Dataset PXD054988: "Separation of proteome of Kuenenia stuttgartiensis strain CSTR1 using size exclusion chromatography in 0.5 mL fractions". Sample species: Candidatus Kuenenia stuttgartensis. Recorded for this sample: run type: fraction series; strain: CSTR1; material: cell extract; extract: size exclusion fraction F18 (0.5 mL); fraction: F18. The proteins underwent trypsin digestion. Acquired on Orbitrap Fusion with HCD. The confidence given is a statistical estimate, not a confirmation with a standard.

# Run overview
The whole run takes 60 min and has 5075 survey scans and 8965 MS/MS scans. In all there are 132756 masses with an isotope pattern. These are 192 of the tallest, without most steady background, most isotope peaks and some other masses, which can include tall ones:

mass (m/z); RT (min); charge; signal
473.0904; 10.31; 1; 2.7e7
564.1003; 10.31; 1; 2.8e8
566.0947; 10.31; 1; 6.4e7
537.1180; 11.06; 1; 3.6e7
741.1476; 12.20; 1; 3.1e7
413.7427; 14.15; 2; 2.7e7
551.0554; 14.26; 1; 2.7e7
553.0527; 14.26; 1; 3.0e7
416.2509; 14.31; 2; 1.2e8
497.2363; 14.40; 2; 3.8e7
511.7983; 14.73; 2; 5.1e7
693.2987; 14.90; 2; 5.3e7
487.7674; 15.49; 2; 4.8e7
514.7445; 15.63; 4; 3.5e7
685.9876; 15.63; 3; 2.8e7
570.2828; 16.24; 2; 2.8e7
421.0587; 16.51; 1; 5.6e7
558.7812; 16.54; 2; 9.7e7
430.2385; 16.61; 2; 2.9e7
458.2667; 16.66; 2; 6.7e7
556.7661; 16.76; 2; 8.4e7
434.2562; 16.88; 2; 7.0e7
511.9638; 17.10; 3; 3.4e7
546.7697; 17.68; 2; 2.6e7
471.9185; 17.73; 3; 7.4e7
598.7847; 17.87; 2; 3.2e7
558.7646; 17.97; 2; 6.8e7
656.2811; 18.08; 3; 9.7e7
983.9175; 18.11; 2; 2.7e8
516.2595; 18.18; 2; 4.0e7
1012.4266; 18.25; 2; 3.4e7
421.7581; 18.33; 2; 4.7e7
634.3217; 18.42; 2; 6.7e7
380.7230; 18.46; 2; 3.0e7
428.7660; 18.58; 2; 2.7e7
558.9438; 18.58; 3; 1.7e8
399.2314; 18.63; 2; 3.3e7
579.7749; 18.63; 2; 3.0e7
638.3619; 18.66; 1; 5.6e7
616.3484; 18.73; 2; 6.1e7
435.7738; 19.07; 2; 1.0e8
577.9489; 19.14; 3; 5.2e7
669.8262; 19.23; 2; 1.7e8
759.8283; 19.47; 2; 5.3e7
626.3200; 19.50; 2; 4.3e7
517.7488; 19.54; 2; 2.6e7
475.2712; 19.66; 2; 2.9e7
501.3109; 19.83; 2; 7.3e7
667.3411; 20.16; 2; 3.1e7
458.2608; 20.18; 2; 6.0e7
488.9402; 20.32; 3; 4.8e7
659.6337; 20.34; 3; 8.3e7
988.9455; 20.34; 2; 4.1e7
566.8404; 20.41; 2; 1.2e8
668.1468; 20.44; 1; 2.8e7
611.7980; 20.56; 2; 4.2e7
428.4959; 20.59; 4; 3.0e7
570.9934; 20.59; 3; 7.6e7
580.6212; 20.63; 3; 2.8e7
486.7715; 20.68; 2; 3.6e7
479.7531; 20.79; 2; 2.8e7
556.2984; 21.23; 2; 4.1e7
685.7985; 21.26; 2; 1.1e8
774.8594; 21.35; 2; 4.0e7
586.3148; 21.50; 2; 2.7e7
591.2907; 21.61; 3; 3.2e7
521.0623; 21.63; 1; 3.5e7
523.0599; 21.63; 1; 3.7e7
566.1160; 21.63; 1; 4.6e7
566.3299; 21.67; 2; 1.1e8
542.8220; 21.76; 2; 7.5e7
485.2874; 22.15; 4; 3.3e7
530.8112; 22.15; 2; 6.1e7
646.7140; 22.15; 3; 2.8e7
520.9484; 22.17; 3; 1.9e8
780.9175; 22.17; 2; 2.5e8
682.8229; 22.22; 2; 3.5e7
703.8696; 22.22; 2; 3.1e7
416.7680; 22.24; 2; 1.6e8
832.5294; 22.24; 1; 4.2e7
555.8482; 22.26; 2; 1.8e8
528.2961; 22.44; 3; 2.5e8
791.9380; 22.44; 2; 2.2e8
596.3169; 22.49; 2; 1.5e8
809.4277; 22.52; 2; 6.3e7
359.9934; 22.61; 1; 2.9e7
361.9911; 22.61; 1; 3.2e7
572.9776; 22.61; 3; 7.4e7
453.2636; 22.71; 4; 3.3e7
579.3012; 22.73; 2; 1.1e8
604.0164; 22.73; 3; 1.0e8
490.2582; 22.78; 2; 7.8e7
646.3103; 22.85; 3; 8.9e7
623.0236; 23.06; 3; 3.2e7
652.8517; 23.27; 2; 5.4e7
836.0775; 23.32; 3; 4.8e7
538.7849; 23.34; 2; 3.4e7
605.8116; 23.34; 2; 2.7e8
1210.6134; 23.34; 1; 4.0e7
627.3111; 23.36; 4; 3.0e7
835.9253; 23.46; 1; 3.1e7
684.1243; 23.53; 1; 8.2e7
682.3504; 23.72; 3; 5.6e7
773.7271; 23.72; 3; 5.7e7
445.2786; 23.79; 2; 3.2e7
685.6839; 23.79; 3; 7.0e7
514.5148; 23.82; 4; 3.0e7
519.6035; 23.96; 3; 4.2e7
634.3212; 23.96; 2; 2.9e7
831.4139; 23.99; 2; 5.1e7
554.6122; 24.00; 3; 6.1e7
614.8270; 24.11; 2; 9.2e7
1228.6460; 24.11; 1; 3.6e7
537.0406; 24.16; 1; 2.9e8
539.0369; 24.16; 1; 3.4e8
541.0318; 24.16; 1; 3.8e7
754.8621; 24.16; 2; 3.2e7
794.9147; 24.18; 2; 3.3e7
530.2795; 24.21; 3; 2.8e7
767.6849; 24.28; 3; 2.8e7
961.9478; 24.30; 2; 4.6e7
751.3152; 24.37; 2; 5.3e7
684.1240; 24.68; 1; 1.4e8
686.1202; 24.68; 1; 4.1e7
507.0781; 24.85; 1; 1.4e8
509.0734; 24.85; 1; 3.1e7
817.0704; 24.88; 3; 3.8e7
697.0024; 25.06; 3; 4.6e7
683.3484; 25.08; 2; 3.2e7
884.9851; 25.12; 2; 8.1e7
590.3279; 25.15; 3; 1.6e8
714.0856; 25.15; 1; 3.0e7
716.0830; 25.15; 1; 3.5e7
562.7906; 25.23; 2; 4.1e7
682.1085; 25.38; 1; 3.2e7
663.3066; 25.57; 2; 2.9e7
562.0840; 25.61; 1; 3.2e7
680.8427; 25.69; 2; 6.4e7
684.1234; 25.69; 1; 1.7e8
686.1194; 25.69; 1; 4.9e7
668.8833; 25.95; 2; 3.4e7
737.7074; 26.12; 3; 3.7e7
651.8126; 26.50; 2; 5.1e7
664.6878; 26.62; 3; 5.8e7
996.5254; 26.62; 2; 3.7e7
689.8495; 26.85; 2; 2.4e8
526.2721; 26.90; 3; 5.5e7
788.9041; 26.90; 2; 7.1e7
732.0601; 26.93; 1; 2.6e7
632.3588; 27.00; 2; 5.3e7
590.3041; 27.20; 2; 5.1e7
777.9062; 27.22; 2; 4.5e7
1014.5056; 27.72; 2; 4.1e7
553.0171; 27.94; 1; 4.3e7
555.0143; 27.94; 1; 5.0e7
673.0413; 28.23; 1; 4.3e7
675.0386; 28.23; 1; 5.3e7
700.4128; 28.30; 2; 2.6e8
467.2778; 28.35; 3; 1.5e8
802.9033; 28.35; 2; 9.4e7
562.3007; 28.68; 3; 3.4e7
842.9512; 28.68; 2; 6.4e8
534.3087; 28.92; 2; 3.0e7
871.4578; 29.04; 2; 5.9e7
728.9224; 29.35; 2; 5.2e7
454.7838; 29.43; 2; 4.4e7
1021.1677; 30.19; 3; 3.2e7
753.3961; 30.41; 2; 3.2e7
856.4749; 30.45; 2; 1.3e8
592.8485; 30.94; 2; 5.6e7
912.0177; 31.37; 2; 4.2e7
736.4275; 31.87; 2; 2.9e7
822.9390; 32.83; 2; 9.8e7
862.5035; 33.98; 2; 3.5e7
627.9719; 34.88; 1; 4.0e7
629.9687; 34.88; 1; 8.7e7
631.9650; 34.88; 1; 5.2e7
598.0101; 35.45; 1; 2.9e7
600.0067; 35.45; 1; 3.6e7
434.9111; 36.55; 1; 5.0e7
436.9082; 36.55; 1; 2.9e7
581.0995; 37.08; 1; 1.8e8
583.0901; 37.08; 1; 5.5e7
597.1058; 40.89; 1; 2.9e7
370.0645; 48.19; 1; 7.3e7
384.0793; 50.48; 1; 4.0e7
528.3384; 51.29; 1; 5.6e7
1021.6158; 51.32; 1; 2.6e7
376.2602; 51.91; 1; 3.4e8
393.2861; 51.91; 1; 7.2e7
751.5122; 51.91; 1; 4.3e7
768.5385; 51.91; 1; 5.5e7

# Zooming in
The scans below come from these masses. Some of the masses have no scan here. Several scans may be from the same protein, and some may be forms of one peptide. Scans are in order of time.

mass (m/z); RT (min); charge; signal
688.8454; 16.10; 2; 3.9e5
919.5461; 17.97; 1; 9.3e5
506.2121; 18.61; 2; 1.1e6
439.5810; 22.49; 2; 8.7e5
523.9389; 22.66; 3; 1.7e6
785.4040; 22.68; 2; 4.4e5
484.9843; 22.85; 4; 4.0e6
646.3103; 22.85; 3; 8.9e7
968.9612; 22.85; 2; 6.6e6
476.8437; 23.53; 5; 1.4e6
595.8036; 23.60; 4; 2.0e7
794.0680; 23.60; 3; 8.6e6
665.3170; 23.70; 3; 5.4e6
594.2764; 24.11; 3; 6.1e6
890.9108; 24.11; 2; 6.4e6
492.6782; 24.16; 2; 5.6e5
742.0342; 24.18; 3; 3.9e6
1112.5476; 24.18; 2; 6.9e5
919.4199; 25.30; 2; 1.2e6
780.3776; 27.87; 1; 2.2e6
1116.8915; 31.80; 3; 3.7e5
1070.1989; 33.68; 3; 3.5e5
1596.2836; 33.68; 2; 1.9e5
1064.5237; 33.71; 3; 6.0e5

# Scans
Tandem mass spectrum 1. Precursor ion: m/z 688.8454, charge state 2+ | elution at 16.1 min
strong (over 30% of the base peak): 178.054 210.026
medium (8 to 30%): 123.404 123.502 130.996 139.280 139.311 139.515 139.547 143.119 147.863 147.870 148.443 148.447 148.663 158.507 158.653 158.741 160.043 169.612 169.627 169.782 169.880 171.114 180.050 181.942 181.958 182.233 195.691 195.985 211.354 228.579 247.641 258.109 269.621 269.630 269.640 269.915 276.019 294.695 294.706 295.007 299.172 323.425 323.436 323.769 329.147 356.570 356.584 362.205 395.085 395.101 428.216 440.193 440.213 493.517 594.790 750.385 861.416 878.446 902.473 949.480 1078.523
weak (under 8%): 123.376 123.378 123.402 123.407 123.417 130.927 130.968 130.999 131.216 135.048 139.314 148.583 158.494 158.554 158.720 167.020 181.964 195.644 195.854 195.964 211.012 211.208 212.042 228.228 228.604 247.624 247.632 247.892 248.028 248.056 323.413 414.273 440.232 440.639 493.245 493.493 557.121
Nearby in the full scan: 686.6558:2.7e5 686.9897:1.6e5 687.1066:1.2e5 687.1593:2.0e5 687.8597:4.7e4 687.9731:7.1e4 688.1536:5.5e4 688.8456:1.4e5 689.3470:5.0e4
Fragment assignments: [(143.119, "a2"), (171.114, "b2"), (299.172, "b3"), (362.205, "y3"), (428.216, "b4"), (493.245, "y4"), (594.790, "y11-18^2"), (750.385, "y7"), (861.416, "y8-17"), (878.446, "y8"), (949.480, "y9"), (1078.523, "y10")]
Candidates, best first:
1. AVQEAQGSLMTNK - secure, 99%

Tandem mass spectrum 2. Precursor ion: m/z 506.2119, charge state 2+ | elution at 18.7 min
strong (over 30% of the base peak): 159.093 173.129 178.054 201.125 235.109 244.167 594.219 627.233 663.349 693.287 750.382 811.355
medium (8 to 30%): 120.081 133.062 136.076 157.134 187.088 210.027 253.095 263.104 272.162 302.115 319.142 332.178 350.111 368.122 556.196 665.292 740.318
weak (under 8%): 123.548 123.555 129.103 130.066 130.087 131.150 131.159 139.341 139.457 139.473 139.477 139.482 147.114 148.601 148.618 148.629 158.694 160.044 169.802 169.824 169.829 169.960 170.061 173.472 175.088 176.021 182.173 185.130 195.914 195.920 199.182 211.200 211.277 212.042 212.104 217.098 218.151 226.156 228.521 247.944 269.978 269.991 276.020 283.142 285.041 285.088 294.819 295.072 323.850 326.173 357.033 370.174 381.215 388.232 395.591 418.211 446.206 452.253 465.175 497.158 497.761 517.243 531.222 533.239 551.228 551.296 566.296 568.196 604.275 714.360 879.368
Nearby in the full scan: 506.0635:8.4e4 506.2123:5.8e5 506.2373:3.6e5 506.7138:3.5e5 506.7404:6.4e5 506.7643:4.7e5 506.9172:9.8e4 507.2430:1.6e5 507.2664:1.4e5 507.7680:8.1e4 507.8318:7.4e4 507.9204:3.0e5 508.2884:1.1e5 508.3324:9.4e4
Fragment assignments: [(133.062, "y1"), (159.093, "immonium W"), (253.095, "b2"), (302.115, "y2-17"), (319.142, "y2"), (326.173, "int PEV"), (350.111, "b3-18"), (368.122, "b3"), (418.211, "y3"), (465.175, "b4"), (594.219, "b5"), (665.292, "a6"), (693.287, "b6"), (879.368, "b7")]
Candidates, best first:
1. HDDPEVWN - secure, 98%

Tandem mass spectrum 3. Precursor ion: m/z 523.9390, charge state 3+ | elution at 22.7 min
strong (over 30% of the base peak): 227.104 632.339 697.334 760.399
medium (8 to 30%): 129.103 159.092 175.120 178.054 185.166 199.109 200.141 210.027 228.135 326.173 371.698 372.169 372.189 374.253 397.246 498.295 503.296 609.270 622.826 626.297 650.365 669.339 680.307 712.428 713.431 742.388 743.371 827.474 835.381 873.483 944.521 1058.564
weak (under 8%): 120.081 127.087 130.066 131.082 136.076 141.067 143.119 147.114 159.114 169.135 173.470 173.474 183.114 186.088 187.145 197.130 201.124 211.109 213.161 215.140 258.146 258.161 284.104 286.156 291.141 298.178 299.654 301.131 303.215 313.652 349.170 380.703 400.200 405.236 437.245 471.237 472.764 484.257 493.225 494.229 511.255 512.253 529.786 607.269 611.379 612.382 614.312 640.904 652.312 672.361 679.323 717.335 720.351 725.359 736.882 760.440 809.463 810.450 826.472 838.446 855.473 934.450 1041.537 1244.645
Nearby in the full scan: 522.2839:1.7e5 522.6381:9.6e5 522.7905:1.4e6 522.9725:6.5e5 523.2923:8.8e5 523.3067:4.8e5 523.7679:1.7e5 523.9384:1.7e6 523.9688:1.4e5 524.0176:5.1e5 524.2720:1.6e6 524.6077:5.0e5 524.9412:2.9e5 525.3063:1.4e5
Fragment assignments: [(159.092, "immonium W"), (175.120, "y1"), (186.088, "int NA"), (199.109, "a2"), (200.141, "int AK"), (227.104, "b2"), (258.161, "int VW-28"), (286.156, "int VW"), (298.178, "a3"), (301.131, "int WN"), (303.215, "y2"), (326.173, "b3"), (371.698, "y6-18^2"), (372.169, "int WNA"), (372.189, "y6-17^2"), (374.253, "y3"), (380.703, "y6^2"), (400.200, "int VWN"), (437.245, "y7^2"), (471.237, "int VWNA"), (472.764, "y8^2"), (484.257, "a4"), (503.296, "y4"), (512.253, "b4"), (529.786, "y9^2"), (609.270, "b5-17"), (614.312, "y10-17^2"), (622.826, "y10^2"), (626.297, "b5"), (632.339, "y5"), (669.339, "a6"), (672.361, "y11^2"), (679.323, "b6-18"), (680.307, "b6-17"), (697.334, "b6"), (736.882, "y12^2"), (742.388, "y6-18"), (743.371, "y6-17"), (760.399, "y6"), (855.473, "y7-18"), (873.483, "y7"), (944.521, "y8"), (1041.537, "y9-17"), (1058.564, "y9"), (1244.645, "y10")]
Candidates, best first:
1. PEVWNAIQEEAKR - secure, 99%

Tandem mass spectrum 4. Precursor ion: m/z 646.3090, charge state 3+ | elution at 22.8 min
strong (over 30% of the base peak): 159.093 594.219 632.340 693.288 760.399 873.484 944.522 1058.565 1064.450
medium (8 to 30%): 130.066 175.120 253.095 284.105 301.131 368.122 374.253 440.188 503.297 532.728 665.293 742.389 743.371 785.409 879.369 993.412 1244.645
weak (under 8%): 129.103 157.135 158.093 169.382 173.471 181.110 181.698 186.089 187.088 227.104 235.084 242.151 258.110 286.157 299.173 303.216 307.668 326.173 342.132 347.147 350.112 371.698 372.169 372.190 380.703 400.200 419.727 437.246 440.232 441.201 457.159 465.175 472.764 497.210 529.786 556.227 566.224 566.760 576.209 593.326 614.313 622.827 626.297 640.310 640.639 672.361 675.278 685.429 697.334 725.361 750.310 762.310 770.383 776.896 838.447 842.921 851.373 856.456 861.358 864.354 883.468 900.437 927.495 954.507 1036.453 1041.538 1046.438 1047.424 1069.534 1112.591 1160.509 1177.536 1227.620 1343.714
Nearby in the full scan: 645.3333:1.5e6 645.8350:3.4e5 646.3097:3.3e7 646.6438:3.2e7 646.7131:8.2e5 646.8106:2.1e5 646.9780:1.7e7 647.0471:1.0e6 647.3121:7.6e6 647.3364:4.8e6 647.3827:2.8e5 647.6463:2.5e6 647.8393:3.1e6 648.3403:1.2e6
Relative to scan 3, this peptide measures about 367.11 Da heavier. Shared peaks include that scan's y7^2, y8, y8^2, y9, y9^2, y10, y10^2 and y11^2. Moved by the same mass: that scan's b2 to 594.219 (b5 here), b3 to 693.288 (b6 here), b4 to 879.369 (b7 here), b5 to 993.412 (b8 here), b6 to 1064.450 (b9 here).
Fragment assignments: [(158.093, "y1-17"), (159.093, "immonium W"), (175.120, "y1"), (186.089, "int NA"), (227.104, "int PE"), (235.084, "b2-18"), (242.151, "int IQ"), (253.095, "b2"), (258.110, "int QE"), (286.157, "int VW"), (299.173, "int NAI"), (301.131, "int WN"), (303.216, "y2"), (307.668, "y5-18^2"), (326.173, "int PEV"), (342.132, "int DPE"), (347.147, "b6^2"), (350.112, "b3-18"), (368.122, "b3"), (371.698, "y6-18^2"), (372.169, "int WNA"), (372.190, "y6-17^2"), (374.253, "y3"), (380.703, "y6^2"), (400.200, "int VWN"), (437.246, "y7^2"), (440.188, "b7^2"), (441.201, "int DPEV"), (457.159, "int DDPE"), (465.175, "b4"), (472.764, "y8^2"), (497.210, "b8^2"), (503.297, "y4"), (529.786, "y9^2"), (532.728, "b9^2"), (566.224, "a5"), (576.209, "b5-18"), (594.219, "b5"), (614.313, "y10-17^2"), (622.827, "y10^2"), (626.297, "int PEVWN"), (632.340, "y5"), (640.310, "precursor-18^3"), (640.639, "precursor-17^3"), (665.293, "a6"), (672.361, "y11^2"), (675.278, "b6-18"), (693.288, "b6"), (697.334, "int PEVWNA"), (742.389, "y6-18"), (743.371, "y6-17"), (760.399, "y6"), (776.896, "y13-17^2"), (785.409, "y13^2"), (842.921, "y14^2"), (851.373, "a7"), (856.456, "y7-17"), (861.358, "b7-18"), (873.484, "y7"), (879.369, "b7"), (900.437, "y15^2"), (927.495, "y8-17"), (944.522, "y8"), (993.412, "b8"), (1036.453, "a9"), (1041.538, "y9-17"), (1046.438, "b9-18"), (1047.424, "b9-17"), (1058.565, "y9"), (1064.450, "b9"), (1160.509, "b10-17"), (1177.536, "b10"), (1227.620, "y10-17"), (1244.645, "y10"), (1343.714, "y11")]
Candidates, best first:
1. HDDPEVWNAIQEEAKR - secure, 99%

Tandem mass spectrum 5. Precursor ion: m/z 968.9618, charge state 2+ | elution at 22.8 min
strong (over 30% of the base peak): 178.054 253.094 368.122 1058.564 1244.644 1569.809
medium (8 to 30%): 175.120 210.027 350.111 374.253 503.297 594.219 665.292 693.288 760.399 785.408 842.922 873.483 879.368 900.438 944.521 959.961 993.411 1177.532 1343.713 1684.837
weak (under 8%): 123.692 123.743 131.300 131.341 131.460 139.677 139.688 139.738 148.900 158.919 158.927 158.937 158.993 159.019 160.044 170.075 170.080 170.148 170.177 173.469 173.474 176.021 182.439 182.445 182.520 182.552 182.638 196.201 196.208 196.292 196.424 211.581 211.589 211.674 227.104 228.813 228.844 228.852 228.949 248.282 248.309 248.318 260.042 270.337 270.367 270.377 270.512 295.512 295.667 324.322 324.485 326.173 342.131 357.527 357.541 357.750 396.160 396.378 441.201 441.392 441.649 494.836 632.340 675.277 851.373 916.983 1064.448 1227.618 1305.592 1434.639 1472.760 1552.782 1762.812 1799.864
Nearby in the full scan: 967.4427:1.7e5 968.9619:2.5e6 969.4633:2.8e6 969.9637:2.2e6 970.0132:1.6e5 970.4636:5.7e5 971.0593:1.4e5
The same neutral mass as scan 4, in a different charge state and at about the same time. The peaks in common include scan 4's y7, y8, y9, y10, y11, y13^2, y14^2 and y15^2.
Fragment assignments: [(175.120, "y1"), (227.104, "int PE"), (253.094, "b2"), (326.173, "int PEV"), (342.131, "int DPE"), (350.111, "b3-18"), (368.122, "b3"), (374.253, "y3"), (441.201, "int DPEV"), (503.297, "y4"), (594.219, "b5"), (632.340, "y5"), (665.292, "a6"), (675.277, "b6-18"), (693.288, "b6"), (760.399, "y6"), (785.408, "y13^2"), (842.922, "y14^2"), (851.373, "a7"), (873.483, "y7"), (879.368, "b7"), (900.438, "y15^2"), (944.521, "y8"), (959.961, "precursor-18^2"), (993.411, "b8"), (1058.564, "y9"), (1064.448, "b9"), (1177.532, "b10"), (1227.618, "y10-17"), (1244.644, "y10"), (1305.592, "b11"), (1343.713, "y11"), (1434.639, "b12"), (1472.760, "y12"), (1552.782, "y13-17"), (1569.809, "y13"), (1684.837, "y14"), (1762.812, "b15"), (1799.864, "y15")]
Candidates, best first:
1. HDDPEVWNAIQEEAKR - secure, 99%

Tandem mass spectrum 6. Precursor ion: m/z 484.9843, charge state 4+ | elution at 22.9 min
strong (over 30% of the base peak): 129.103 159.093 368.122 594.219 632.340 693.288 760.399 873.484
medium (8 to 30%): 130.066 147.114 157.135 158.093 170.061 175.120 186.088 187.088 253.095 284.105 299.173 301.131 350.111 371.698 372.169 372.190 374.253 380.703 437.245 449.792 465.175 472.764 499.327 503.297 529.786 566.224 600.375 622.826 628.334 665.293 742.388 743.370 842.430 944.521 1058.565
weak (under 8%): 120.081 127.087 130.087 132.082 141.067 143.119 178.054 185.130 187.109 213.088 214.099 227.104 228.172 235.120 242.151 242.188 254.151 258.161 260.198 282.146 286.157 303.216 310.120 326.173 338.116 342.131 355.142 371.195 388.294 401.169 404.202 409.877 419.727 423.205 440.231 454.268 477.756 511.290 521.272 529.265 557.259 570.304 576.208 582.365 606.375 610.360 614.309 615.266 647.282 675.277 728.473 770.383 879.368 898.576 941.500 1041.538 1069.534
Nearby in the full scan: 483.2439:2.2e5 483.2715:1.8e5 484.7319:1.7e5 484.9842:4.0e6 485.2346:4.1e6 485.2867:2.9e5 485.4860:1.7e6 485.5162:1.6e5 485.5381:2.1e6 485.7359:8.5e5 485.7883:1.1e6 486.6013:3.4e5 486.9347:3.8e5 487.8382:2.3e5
Same neutral mass as scan 5, in a different charge state and at about the same time. Shared peaks include scan 5's y1, y3, y4, y5, y6, y7, y8 and y9.
Fragment assignments: [(157.135, "int AI-28"), (158.093, "y1-17"), (159.093, "immonium W"), (175.120, "y1"), (185.130, "int AI"), (186.088, "int NA"), (213.088, "int DP"), (227.104, "int PE"), (242.151, "int IQ"), (253.095, "b2"), (258.161, "int VW-28"), (286.157, "int VW"), (299.173, "int NAI"), (301.131, "int WN"), (303.216, "y2"), (326.173, "int PEV"), (342.131, "int DPE"), (350.111, "b3-18"), (368.122, "b3"), (371.195, "int IQE"), (371.698, "y6-18^2"), (372.169, "int WNA"), (372.190, "y6-17^2"), (374.253, "y3"), (380.703, "y6^2"), (437.245, "y7^2"), (465.175, "b4"), (472.764, "y8^2"), (503.297, "y4"), (521.272, "y9-17^2"), (529.786, "y9^2"), (566.224, "a5"), (576.208, "b5-18"), (594.219, "b5"), (614.309, "y10-17^2"), (622.826, "y10^2"), (632.340, "y5"), (665.293, "a6"), (675.277, "b6-18"), (693.288, "b6"), (742.388, "y6-18"), (743.370, "y6-17"), (760.399, "y6"), (873.484, "y7"), (879.368, "b7"), (944.521, "y8"), (1041.538, "y9-17"), (1058.565, "y9")]
Candidates, best first:
1. HDDPEVWNAIQEEAKR - secure, 99%
Probable second peptide in the scan: VKVGDEVDVVGIKPDIKK [z=4] - y1 147.114, b2 228.172, y3 388.294, y5 600.375, b6 628.334, y6 728.473, b8 842.430, y8 898.576, b9 941.500

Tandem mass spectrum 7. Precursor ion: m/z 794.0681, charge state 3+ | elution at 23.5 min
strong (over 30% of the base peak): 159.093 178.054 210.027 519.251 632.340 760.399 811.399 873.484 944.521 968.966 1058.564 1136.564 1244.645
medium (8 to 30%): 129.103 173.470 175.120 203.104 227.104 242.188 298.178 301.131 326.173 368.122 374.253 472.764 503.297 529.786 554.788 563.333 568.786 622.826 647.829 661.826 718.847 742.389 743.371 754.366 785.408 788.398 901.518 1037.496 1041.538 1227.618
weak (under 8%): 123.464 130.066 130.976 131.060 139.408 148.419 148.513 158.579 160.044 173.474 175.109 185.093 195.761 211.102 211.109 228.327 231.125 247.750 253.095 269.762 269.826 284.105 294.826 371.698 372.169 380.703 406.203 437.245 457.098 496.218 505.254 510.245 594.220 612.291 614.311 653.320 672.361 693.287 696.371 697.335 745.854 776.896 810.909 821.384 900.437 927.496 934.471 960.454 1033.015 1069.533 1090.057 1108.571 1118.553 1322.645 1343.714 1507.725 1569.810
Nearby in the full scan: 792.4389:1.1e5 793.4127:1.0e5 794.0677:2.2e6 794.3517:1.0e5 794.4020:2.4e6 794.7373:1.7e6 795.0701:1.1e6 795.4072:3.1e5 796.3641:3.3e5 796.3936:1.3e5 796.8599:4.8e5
Relative to scan 5, the neutral mass is about 443.27 Da heavier. Recurring here: scan 5's y7, y8, y9, y10, y11, y13, y13^2 and y15^2. Moved by the same mass: scan 5's b2 to 696.371 (b6 here), b3 to 811.399 (b7 here), b5 to 1037.496 (b9 here), b6 to 1136.564 (b10 here), b7 to 1322.645 (b11 here).
Fragment assignments: [(159.093, "immonium W"), (175.109, "a2"), (175.120, "y1"), (185.093, "b2-18"), (203.104, "b2"), (227.104, "int PE"), (242.188, "int LK"), (253.095, "int HD"), (298.178, "b3-18"), (301.131, "int WN"), (326.173, "int PEV"), (368.122, "int HDD"), (371.698, "y6-18^2"), (372.169, "int WNA"), (374.253, "y3"), (380.703, "y6^2"), (406.203, "b7^2"), (437.245, "y7^2"), (472.764, "y8^2"), (496.218, "int KHDD"), (503.297, "y4"), (510.245, "b9-18^2"), (519.251, "b9^2"), (529.786, "y9^2"), (563.333, "b5-18"), (568.786, "b10^2"), (614.311, "y10-17^2"), (622.826, "y10^2"), (632.340, "y5"), (661.826, "b11^2"), (672.361, "y11^2"), (696.371, "b6"), (697.335, "int PEVWNA"), (718.847, "b12^2"), (742.389, "y6-18"), (743.371, "y6-17"), (745.854, "b13-17^2"), (754.366, "b13^2"), (760.399, "y6"), (776.896, "y13-17^2"), (785.408, "y13^2"), (788.398, "precursor-17^3"), (810.909, "b14^2"), (811.399, "b7"), (873.484, "y7"), (900.437, "y15^2"), (927.496, "y8-17"), (944.521, "y8"), (960.454, "y16-17^2"), (968.966, "y16^2"), (1033.015, "y17^2"), (1037.496, "b9"), (1041.538, "y9-17"), (1058.564, "y9"), (1108.571, "a10"), (1118.553, "b10-18"), (1136.564, "b10"), (1227.618, "y10-17"), (1244.645, "y10"), (1322.645, "b11"), (1343.714, "y11"), (1507.725, "b13"), (1569.810, "y13")]
Candidates, best first:
1. TTLKHDDPEVWNAIQEEAKR - secure, 99%

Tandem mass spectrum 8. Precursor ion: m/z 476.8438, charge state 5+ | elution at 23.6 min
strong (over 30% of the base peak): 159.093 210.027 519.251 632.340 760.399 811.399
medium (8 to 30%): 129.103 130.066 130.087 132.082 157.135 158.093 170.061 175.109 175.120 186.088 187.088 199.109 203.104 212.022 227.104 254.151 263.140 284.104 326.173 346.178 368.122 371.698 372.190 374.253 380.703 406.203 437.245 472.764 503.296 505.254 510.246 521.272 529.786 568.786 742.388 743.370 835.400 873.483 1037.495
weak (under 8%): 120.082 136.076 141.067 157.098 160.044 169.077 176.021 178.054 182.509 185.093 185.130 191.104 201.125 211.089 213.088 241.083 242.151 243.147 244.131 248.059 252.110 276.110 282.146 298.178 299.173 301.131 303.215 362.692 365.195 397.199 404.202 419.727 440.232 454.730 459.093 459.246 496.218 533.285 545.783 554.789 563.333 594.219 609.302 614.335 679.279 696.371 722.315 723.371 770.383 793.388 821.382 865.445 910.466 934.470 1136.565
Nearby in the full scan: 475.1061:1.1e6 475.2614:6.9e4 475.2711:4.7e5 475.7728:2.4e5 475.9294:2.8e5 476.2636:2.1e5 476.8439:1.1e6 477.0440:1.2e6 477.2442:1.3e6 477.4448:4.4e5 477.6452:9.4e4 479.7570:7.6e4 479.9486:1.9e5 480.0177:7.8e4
Same neutral mass as scan 7, in a different charge state and at about the same time. Shared peaks include scan 7's y4, y5, y6, y6^2, y7, y7^2, y8^2 and y9^2.
Fragment assignments: [(157.135, "int AI-28"), (158.093, "y1-17"), (159.093, "immonium W"), (175.109, "a2"), (175.120, "y1"), (185.093, "b2-18"), (185.130, "int AI"), (186.088, "int NA"), (199.109, "int PE-28"), (203.104, "b2"), (213.088, "int DP"), (227.104, "int PE"), (242.151, "int IQ"), (243.147, "y4-18^2"), (298.178, "b3-18"), (299.173, "int NAI"), (301.131, "int WN"), (303.215, "y2"), (326.173, "int PEV"), (368.122, "int HDD"), (371.698, "y6-18^2"), (372.190, "y6-17^2"), (374.253, "y3"), (380.703, "y6^2"), (397.199, "b7-18^2"), (406.203, "b7^2"), (437.245, "y7^2"), (454.730, "b8^2"), (472.764, "y8^2"), (496.218, "int KHDD"), (503.296, "y4"), (510.246, "b9-18^2"), (519.251, "b9^2"), (521.272, "y9-17^2"), (529.786, "y9^2"), (563.333, "b5-18"), (568.786, "b10^2"), (614.335, "y5-18"), (632.340, "y5"), (696.371, "b6"), (742.388, "y6-18"), (743.370, "y6-17"), (760.399, "y6"), (793.388, "b7-18"), (811.399, "b7"), (873.483, "y7"), (1037.495, "b9"), (1136.565, "b10")]
Candidates, best first:
1. TTLKHDDPEVWNAIQEEAKR - secure, 99%

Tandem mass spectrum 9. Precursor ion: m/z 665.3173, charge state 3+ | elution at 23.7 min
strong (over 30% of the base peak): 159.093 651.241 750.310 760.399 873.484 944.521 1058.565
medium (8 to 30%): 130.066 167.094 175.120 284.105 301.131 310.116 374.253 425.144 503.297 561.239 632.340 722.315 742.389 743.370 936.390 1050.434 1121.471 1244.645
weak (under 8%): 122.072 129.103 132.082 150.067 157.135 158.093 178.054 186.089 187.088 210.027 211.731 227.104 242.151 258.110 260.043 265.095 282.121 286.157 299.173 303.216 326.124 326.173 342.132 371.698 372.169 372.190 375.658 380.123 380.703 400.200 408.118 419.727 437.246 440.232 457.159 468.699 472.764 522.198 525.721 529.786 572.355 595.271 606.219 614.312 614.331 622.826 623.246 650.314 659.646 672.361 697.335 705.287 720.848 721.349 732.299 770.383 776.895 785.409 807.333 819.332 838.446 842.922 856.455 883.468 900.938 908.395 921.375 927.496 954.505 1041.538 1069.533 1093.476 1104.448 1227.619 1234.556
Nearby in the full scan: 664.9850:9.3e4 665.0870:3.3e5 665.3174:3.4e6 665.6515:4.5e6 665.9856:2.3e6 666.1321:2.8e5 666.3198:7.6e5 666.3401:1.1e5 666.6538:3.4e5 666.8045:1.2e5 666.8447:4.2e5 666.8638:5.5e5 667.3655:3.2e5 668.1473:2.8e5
Fragment assignments: [(158.093, "y1-17"), (159.093, "immonium W"), (167.094, "a1"), (175.120, "y1"), (186.089, "int NA"), (227.104, "int PE"), (242.151, "int IQ"), (258.110, "int QE"), (282.121, "a2"), (286.157, "int VW"), (299.173, "int NAI"), (301.131, "int WN"), (303.216, "y2"), (310.116, "b2"), (326.124, "b5^2"), (326.173, "int PEV"), (342.132, "int DPE"), (371.698, "y6-18^2"), (372.169, "int WNA"), (372.190, "y6-17^2"), (374.253, "y3"), (375.658, "b6^2"), (380.703, "y6^2"), (400.200, "int VWN"), (425.144, "b3"), (437.246, "y7^2"), (457.159, "int DDPE"), (468.699, "b7^2"), (472.764, "y8^2"), (503.297, "y4"), (522.198, "b4"), (525.721, "b8^2"), (529.786, "y9^2"), (561.239, "b9^2"), (614.312, "y10-17^2"), (614.331, "y5-18"), (622.826, "y10^2"), (623.246, "a5"), (632.340, "y5"), (651.241, "b5"), (659.646, "precursor-17^3"), (672.361, "y11^2"), (697.335, "int PEVWNA"), (722.315, "a6"), (732.299, "b6-18"), (742.389, "y6-18"), (743.370, "y6-17"), (750.310, "b6"), (760.399, "y6"), (776.895, "y13-17^2"), (785.409, "y13^2"), (842.922, "y14^2"), (856.455, "y7-17"), (873.484, "y7"), (908.395, "a7"), (927.496, "y8-17"), (936.390, "b7"), (944.521, "y8"), (1041.538, "y9-17"), (1050.434, "b8"), (1058.565, "y9"), (1093.476, "a9"), (1104.448, "b9-17"), (1121.471, "b9"), (1227.619, "y10-17"), (1234.556, "b10"), (1244.645, "y10")]
Candidates, best first:
1. H[Carbamidomethyl]DDPEVWNAIQEEAKR - uncertain, 45%
2. [Carbamidomethyl]-HDDPEVWNAIQEEAKR - outside chance, 20%
3. HD[Carbamidomethyl]DPEVWNAIQEEAKR - outside chance, 5%
4. another sequence or form - outside chance, 30%
Localization is not certain.

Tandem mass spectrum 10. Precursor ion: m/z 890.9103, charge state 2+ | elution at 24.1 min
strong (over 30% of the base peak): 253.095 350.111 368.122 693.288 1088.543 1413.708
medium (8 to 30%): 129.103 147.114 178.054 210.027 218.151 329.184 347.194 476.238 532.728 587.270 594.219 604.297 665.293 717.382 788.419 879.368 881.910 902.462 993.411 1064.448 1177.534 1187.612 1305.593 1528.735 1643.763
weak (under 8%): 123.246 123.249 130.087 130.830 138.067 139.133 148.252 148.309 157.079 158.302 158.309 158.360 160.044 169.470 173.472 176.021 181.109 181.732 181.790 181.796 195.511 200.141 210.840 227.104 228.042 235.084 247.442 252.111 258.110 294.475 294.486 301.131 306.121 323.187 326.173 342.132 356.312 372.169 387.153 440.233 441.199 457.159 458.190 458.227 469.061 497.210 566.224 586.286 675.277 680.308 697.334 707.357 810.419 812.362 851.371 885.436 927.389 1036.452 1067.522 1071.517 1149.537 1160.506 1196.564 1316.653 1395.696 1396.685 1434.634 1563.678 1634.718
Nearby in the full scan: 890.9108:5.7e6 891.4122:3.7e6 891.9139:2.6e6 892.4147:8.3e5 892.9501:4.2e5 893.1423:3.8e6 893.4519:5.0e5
Against scan 4, the neutral mass is about 156.10 Da lighter. Recurring here: that scan's b5, b6, b7, b8, b8^2, b9, b9^2 and b10. Shifted by that mass: that scan's y2 to 147.114 (y1 here), y3 to 218.151 (y2 here), y4 to 347.194 (y3 here), y5 to 476.238 (y4 here), y6 to 604.297 (y5 here).
Fragment assignments: [(129.103, "y1-18"), (130.087, "y1-17"), (147.114, "y1"), (200.141, "y2-18"), (218.151, "y2"), (227.104, "int PE"), (235.084, "b2-18"), (253.095, "b2"), (258.110, "int QE"), (301.131, "int WN"), (326.173, "int PEV"), (329.184, "y3-18"), (342.132, "int DPE"), (347.194, "y3"), (350.111, "b3-18"), (368.122, "b3"), (372.169, "int WNA"), (387.153, "int QEE"), (441.199, "int DPEV"), (457.159, "int DDPE"), (458.190, "int QEEA"), (458.227, "y4-18"), (476.238, "y4"), (497.210, "b8^2"), (532.728, "b9^2"), (566.224, "a5"), (586.286, "y5-18"), (587.270, "y5-17"), (594.219, "b5"), (604.297, "y5"), (665.293, "a6"), (675.277, "b6-18"), (693.288, "b6"), (697.334, "int PEVWNA"), (707.357, "y12^2"), (717.382, "y6"), (788.419, "y7"), (851.371, "a7"), (879.368, "b7"), (881.910, "precursor-18^2"), (885.436, "y8-17"), (902.462, "y8"), (993.411, "b8"), (1036.452, "a9"), (1064.448, "b9"), (1071.517, "y9-17"), (1088.543, "y9"), (1149.537, "a10"), (1160.506, "b10-17"), (1177.534, "b10"), (1187.612, "y10"), (1305.593, "b11"), (1316.653, "y11"), (1395.696, "y12-18"), (1396.685, "y12-17"), (1413.708, "y12"), (1434.634, "b12"), (1528.735, "y13"), (1563.678, "b13"), (1634.718, "b14"), (1643.763, "y14")]
Candidates, best first:
1. HDDPEVWNAIQEEAK - secure, 99%

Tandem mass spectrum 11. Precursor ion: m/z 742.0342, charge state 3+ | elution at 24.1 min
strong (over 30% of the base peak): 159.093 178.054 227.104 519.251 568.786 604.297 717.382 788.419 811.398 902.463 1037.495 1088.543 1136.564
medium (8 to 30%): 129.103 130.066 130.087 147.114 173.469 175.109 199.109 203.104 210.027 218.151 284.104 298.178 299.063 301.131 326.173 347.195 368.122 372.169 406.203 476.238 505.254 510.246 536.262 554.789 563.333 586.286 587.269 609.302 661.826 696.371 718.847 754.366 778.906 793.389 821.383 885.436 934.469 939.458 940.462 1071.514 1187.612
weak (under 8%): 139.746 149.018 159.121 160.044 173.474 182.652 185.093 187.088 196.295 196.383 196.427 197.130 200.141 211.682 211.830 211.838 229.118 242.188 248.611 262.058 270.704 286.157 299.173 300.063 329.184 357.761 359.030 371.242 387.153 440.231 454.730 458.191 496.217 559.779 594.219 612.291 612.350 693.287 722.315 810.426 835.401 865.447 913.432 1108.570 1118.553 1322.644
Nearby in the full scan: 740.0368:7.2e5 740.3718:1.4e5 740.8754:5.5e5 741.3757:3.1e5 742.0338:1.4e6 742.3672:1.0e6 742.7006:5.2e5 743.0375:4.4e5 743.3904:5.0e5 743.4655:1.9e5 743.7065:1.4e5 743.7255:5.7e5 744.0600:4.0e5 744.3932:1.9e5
Against scan 7, this peptide measures about 156.10 Da lighter. The peaks in common include that scan's b9, b9^2, b10, b10^2, b11, b11^2, b12^2 and b13^2. Shifted by that mass: scan 7's y3 to 218.151 (y2 here), y4 to 347.195 (y3 here), y5 to 476.238 (y4 here), y6 to 604.297 (y5 here), y7 to 717.382 (y6 here).
Fragment assignments: [(129.103, "y1-18"), (130.087, "y1-17"), (147.114, "y1"), (159.093, "immonium W"), (175.109, "a2"), (185.093, "b2-18"), (199.109, "int PE-28"), (200.141, "y2-18"), (203.104, "b2"), (218.151, "y2"), (227.104, "int PE"), (229.118, "int EV"), (242.188, "int LK"), (286.157, "int VW"), (298.178, "b3-18"), (299.173, "int NAI"), (301.131, "int WN"), (326.173, "int PEV"), (329.184, "y3-18"), (347.195, "y3"), (368.122, "int HDD"), (372.169, "int WNA"), (387.153, "int QEE"), (406.203, "b7^2"), (454.730, "b8^2"), (458.191, "int QEEA"), (476.238, "y4"), (496.217, "int KHDD"), (510.246, "b9-18^2"), (519.251, "b9^2"), (536.262, "y9-17^2"), (559.779, "b10-18^2"), (563.333, "b5-18"), (568.786, "b10^2"), (586.286, "y5-18"), (587.269, "y5-17"), (604.297, "y5"), (661.826, "b11^2"), (696.371, "b6"), (717.382, "y6"), (718.847, "b12^2"), (754.366, "b13^2"), (788.419, "y7"), (793.389, "b7-18"), (811.398, "b7"), (885.436, "y8-17"), (902.463, "y8"), (939.458, "b16^2"), (1037.495, "b9"), (1071.514, "y9-17"), (1088.543, "y9"), (1108.570, "a10"), (1118.553, "b10-18"), (1136.564, "b10"), (1187.612, "y10"), (1322.644, "b11")]
Candidates, best first:
1. TTLKHDDPEVWNAIQEEAK - secure, 99%

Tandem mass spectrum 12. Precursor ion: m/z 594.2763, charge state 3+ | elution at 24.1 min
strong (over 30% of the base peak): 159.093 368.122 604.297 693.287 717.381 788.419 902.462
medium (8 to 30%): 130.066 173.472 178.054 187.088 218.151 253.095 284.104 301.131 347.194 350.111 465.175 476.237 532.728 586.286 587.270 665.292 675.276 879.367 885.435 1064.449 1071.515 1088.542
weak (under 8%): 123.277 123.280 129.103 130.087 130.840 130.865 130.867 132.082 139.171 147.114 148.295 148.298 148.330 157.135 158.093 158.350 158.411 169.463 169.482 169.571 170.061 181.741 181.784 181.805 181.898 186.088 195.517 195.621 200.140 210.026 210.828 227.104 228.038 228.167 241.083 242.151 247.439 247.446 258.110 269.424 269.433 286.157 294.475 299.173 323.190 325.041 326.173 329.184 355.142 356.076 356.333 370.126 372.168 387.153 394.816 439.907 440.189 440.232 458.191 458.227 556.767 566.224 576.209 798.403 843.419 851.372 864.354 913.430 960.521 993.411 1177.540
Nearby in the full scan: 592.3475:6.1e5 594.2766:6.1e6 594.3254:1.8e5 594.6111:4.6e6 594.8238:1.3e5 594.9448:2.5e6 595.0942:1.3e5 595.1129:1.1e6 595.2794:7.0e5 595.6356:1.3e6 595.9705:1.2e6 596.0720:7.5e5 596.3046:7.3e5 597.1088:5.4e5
Same neutral mass as scan 10, in a different charge state and at about the same time. Recurring here: that scan's y2, y3, y4, y5, y6, y7, y8 and y9.
Fragment assignments: [(129.103, "y1-18"), (130.087, "y1-17"), (147.114, "y1"), (158.093, "int NA-28"), (159.093, "immonium W"), (186.088, "int NA"), (200.140, "y2-18"), (218.151, "y2"), (227.104, "int PE"), (242.151, "int IQ"), (253.095, "b2"), (258.110, "int QE"), (286.157, "int VW"), (299.173, "int NAI"), (301.131, "int WN"), (326.173, "int PEV"), (329.184, "y3-18"), (347.194, "y3"), (350.111, "b3-18"), (368.122, "b3"), (372.168, "int WNA"), (387.153, "int QEE"), (440.189, "b7^2"), (458.191, "int QEEA"), (458.227, "y4-18"), (465.175, "b4"), (476.237, "y4"), (532.728, "b9^2"), (576.209, "b5-18"), (586.286, "y5-18"), (587.270, "y5-17"), (604.297, "y5"), (665.292, "a6"), (675.276, "b6-18"), (693.287, "b6"), (717.381, "y6"), (788.419, "y7"), (851.372, "a7"), (879.367, "b7"), (885.435, "y8-17"), (902.462, "y8"), (993.411, "b8"), (1064.449, "b9"), (1071.515, "y9-17"), (1088.542, "y9"), (1177.540, "b10")]
Candidates, best first:
1. HDDPEVWNAIQEEAK - secure, 99%

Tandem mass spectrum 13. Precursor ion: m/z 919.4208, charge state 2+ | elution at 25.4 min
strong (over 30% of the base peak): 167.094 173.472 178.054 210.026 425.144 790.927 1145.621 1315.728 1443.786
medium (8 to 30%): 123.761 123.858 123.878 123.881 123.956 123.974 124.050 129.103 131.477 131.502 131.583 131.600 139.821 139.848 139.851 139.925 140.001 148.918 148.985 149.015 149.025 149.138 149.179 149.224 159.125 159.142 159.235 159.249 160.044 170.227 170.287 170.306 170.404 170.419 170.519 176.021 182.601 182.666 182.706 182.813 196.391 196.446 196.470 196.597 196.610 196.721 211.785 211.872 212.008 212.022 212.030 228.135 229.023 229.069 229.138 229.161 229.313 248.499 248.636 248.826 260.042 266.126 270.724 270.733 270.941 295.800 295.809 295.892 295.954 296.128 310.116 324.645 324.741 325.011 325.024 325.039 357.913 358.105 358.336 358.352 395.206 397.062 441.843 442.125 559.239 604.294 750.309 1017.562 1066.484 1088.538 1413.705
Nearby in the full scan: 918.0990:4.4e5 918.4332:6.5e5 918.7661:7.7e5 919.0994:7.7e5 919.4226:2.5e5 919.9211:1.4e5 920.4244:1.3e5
Fragment assignments: none
Candidates, best first: no reliable match

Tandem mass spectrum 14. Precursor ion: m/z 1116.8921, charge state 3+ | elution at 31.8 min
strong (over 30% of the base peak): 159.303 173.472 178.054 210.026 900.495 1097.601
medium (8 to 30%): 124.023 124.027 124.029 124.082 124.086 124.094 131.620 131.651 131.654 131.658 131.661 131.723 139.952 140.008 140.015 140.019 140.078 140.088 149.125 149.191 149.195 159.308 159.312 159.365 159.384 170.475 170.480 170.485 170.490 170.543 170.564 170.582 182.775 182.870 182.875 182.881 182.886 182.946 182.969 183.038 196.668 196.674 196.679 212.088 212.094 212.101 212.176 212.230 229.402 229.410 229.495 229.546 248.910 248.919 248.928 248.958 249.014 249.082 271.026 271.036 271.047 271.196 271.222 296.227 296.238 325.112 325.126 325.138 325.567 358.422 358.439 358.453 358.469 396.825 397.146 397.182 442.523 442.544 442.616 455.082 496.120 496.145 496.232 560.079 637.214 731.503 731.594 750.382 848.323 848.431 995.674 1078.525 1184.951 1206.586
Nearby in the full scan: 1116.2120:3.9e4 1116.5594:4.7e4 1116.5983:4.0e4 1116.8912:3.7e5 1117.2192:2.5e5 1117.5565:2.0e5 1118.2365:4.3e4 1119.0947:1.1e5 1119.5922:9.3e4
Fragment assignments: [(750.382, "y7"), (1078.525, "y10"), (1097.601, "b9"), (1206.586, "y11")]
Candidates, best first:
1. RQQETIDLIASENIC[Carbamidomethyl]SLAVQEAQGSLMTNK as its M+1 isotope - uncertain, 60%
2. another sequence or form - uncertain, 40%

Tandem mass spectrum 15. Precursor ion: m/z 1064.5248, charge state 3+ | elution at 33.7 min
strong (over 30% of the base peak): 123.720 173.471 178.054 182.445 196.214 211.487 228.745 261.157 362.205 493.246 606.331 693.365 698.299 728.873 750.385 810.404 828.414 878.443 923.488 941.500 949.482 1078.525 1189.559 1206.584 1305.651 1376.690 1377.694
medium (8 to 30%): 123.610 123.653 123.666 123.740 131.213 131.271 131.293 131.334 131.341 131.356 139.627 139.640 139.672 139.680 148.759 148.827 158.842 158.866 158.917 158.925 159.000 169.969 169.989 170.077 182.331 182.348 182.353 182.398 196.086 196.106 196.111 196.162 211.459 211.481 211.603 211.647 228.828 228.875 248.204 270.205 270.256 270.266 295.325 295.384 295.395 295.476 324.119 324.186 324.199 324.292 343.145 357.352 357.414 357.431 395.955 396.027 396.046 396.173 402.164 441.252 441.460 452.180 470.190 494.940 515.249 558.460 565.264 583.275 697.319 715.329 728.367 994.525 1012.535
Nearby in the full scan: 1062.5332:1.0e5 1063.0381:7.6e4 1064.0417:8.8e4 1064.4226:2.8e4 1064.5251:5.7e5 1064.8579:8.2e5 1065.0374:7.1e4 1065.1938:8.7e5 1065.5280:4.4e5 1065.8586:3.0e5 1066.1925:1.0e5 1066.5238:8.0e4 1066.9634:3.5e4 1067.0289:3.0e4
Against scan 1, this peptide measures about 1814.88 Da heavier. The peaks in common include scan 1's y3, y4, y7, y8, y9 and y10.
Fragment assignments: [(261.157, "y2"), (362.205, "y3"), (402.164, "int ASEN"), (470.190, "b4-17"), (493.246, "y4"), (583.275, "b5-17"), (606.331, "y5"), (693.365, "y6"), (697.319, "b6-18"), (698.299, "b6-17"), (715.329, "b6"), (750.385, "y7"), (810.404, "b7-18"), (828.414, "b7"), (878.443, "y8"), (923.488, "b8-18"), (941.500, "b8"), (949.482, "y9"), (994.525, "b9-18"), (1012.535, "b9"), (1078.525, "y10"), (1189.559, "y11-17"), (1206.584, "y11"), (1305.651, "y12"), (1376.690, "y13"), (1377.694, "y13 isotope")]
Candidates, best first:
1. QQETIDLIASENIC[Carbamidomethyl]SLAVQEAQGSLMTNK - secure, 99%

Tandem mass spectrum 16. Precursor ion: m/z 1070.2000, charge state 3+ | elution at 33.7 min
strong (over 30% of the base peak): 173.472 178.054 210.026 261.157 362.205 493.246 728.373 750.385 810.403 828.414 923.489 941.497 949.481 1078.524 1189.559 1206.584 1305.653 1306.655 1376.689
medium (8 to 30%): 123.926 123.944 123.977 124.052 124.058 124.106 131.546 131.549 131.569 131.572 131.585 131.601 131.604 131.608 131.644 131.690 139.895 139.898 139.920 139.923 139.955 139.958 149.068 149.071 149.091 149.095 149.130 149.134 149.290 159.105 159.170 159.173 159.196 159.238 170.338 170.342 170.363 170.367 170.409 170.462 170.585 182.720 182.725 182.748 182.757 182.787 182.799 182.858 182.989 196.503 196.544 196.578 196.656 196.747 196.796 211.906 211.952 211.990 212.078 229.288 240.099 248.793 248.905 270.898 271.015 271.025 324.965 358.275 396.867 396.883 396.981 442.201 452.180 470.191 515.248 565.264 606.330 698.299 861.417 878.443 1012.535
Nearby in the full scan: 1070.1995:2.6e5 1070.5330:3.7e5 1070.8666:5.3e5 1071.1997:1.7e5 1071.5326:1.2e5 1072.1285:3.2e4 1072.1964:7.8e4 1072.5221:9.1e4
Fragment assignments: [(240.099, "b2-17"), (261.157, "y2"), (362.205, "y3"), (470.191, "b4-17"), (698.299, "b6-17"), (810.403, "b7-18"), (828.414, "b7"), (923.489, "b8-18"), (941.497, "b8"), (1012.535, "b9")]
Candidates, best first:
1. QQETIDLIASENIC[Carbamidomethyl]SLAVQEAQGSLM[Oxidation]TNK as its M+1 isotope - uncertain, 55%
2. another sequence or form - uncertain, 45%

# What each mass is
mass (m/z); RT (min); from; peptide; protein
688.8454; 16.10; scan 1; AVQEAQGSLMTNK; glyA
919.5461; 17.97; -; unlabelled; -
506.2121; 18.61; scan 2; HDDPEVWN; glyA
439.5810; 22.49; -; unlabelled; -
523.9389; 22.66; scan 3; PEVWNAIQEEAKR; glyA
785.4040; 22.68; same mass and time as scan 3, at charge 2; PEVWNAIQEEAKR; glyA
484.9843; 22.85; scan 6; HDDPEVWNAIQEEAKR; glyA
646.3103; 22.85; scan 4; HDDPEVWNAIQEEAKR; glyA
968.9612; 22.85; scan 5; HDDPEVWNAIQEEAKR; glyA
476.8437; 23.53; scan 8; TTLKHDDPEVWNAIQEEAKR; glyA
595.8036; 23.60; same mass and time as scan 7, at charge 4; TTLKHDDPEVWNAIQEEAKR; glyA
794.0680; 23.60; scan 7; TTLKHDDPEVWNAIQEEAKR; glyA
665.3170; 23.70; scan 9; H[Carbamidomethyl]DDPEVWNAIQEEAKR (only a guess); glyA, if the peptide is right
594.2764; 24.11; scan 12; HDDPEVWNAIQEEAK; glyA
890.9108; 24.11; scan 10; HDDPEVWNAIQEEAK; glyA
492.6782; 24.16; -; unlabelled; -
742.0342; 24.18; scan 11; TTLKHDDPEVWNAIQEEAK; glyA
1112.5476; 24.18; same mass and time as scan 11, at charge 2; TTLKHDDPEVWNAIQEEAK; glyA
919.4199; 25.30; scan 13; unlabelled; -
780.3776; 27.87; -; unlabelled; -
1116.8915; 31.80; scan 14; RQQETIDLIASENIC[Carbamidomethyl]SLAVQEAQGSLMTNK as its M+1 isotope (uncertain); glyA, if the peptide is right
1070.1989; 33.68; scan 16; QQETIDLIASENIC[Carbamidomethyl]SLAVQEAQGSLM[Oxidation]TNK as its M+1 isotope (uncertain); glyA, if the peptide is right
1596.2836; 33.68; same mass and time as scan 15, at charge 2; QQETIDLIASENIC[Carbamidomethyl]SLAVQEAQGSLMTNK; glyA
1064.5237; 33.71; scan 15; QQETIDLIASENIC[Carbamidomethyl]SLAVQEAQGSLMTNK; glyA

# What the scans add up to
- Scans 1, 2, 3, 4, 5, 6, 7, 8, 10, 11, 12 and 15: 8 peptides of Serine hydroxymethyltransferase (glyA, A0A2C9CE24, Kuenenia stuttgartiensis). These scans cover residues 2-50 of its 419 residues. Scans 9, 14 and 16 may belong here too.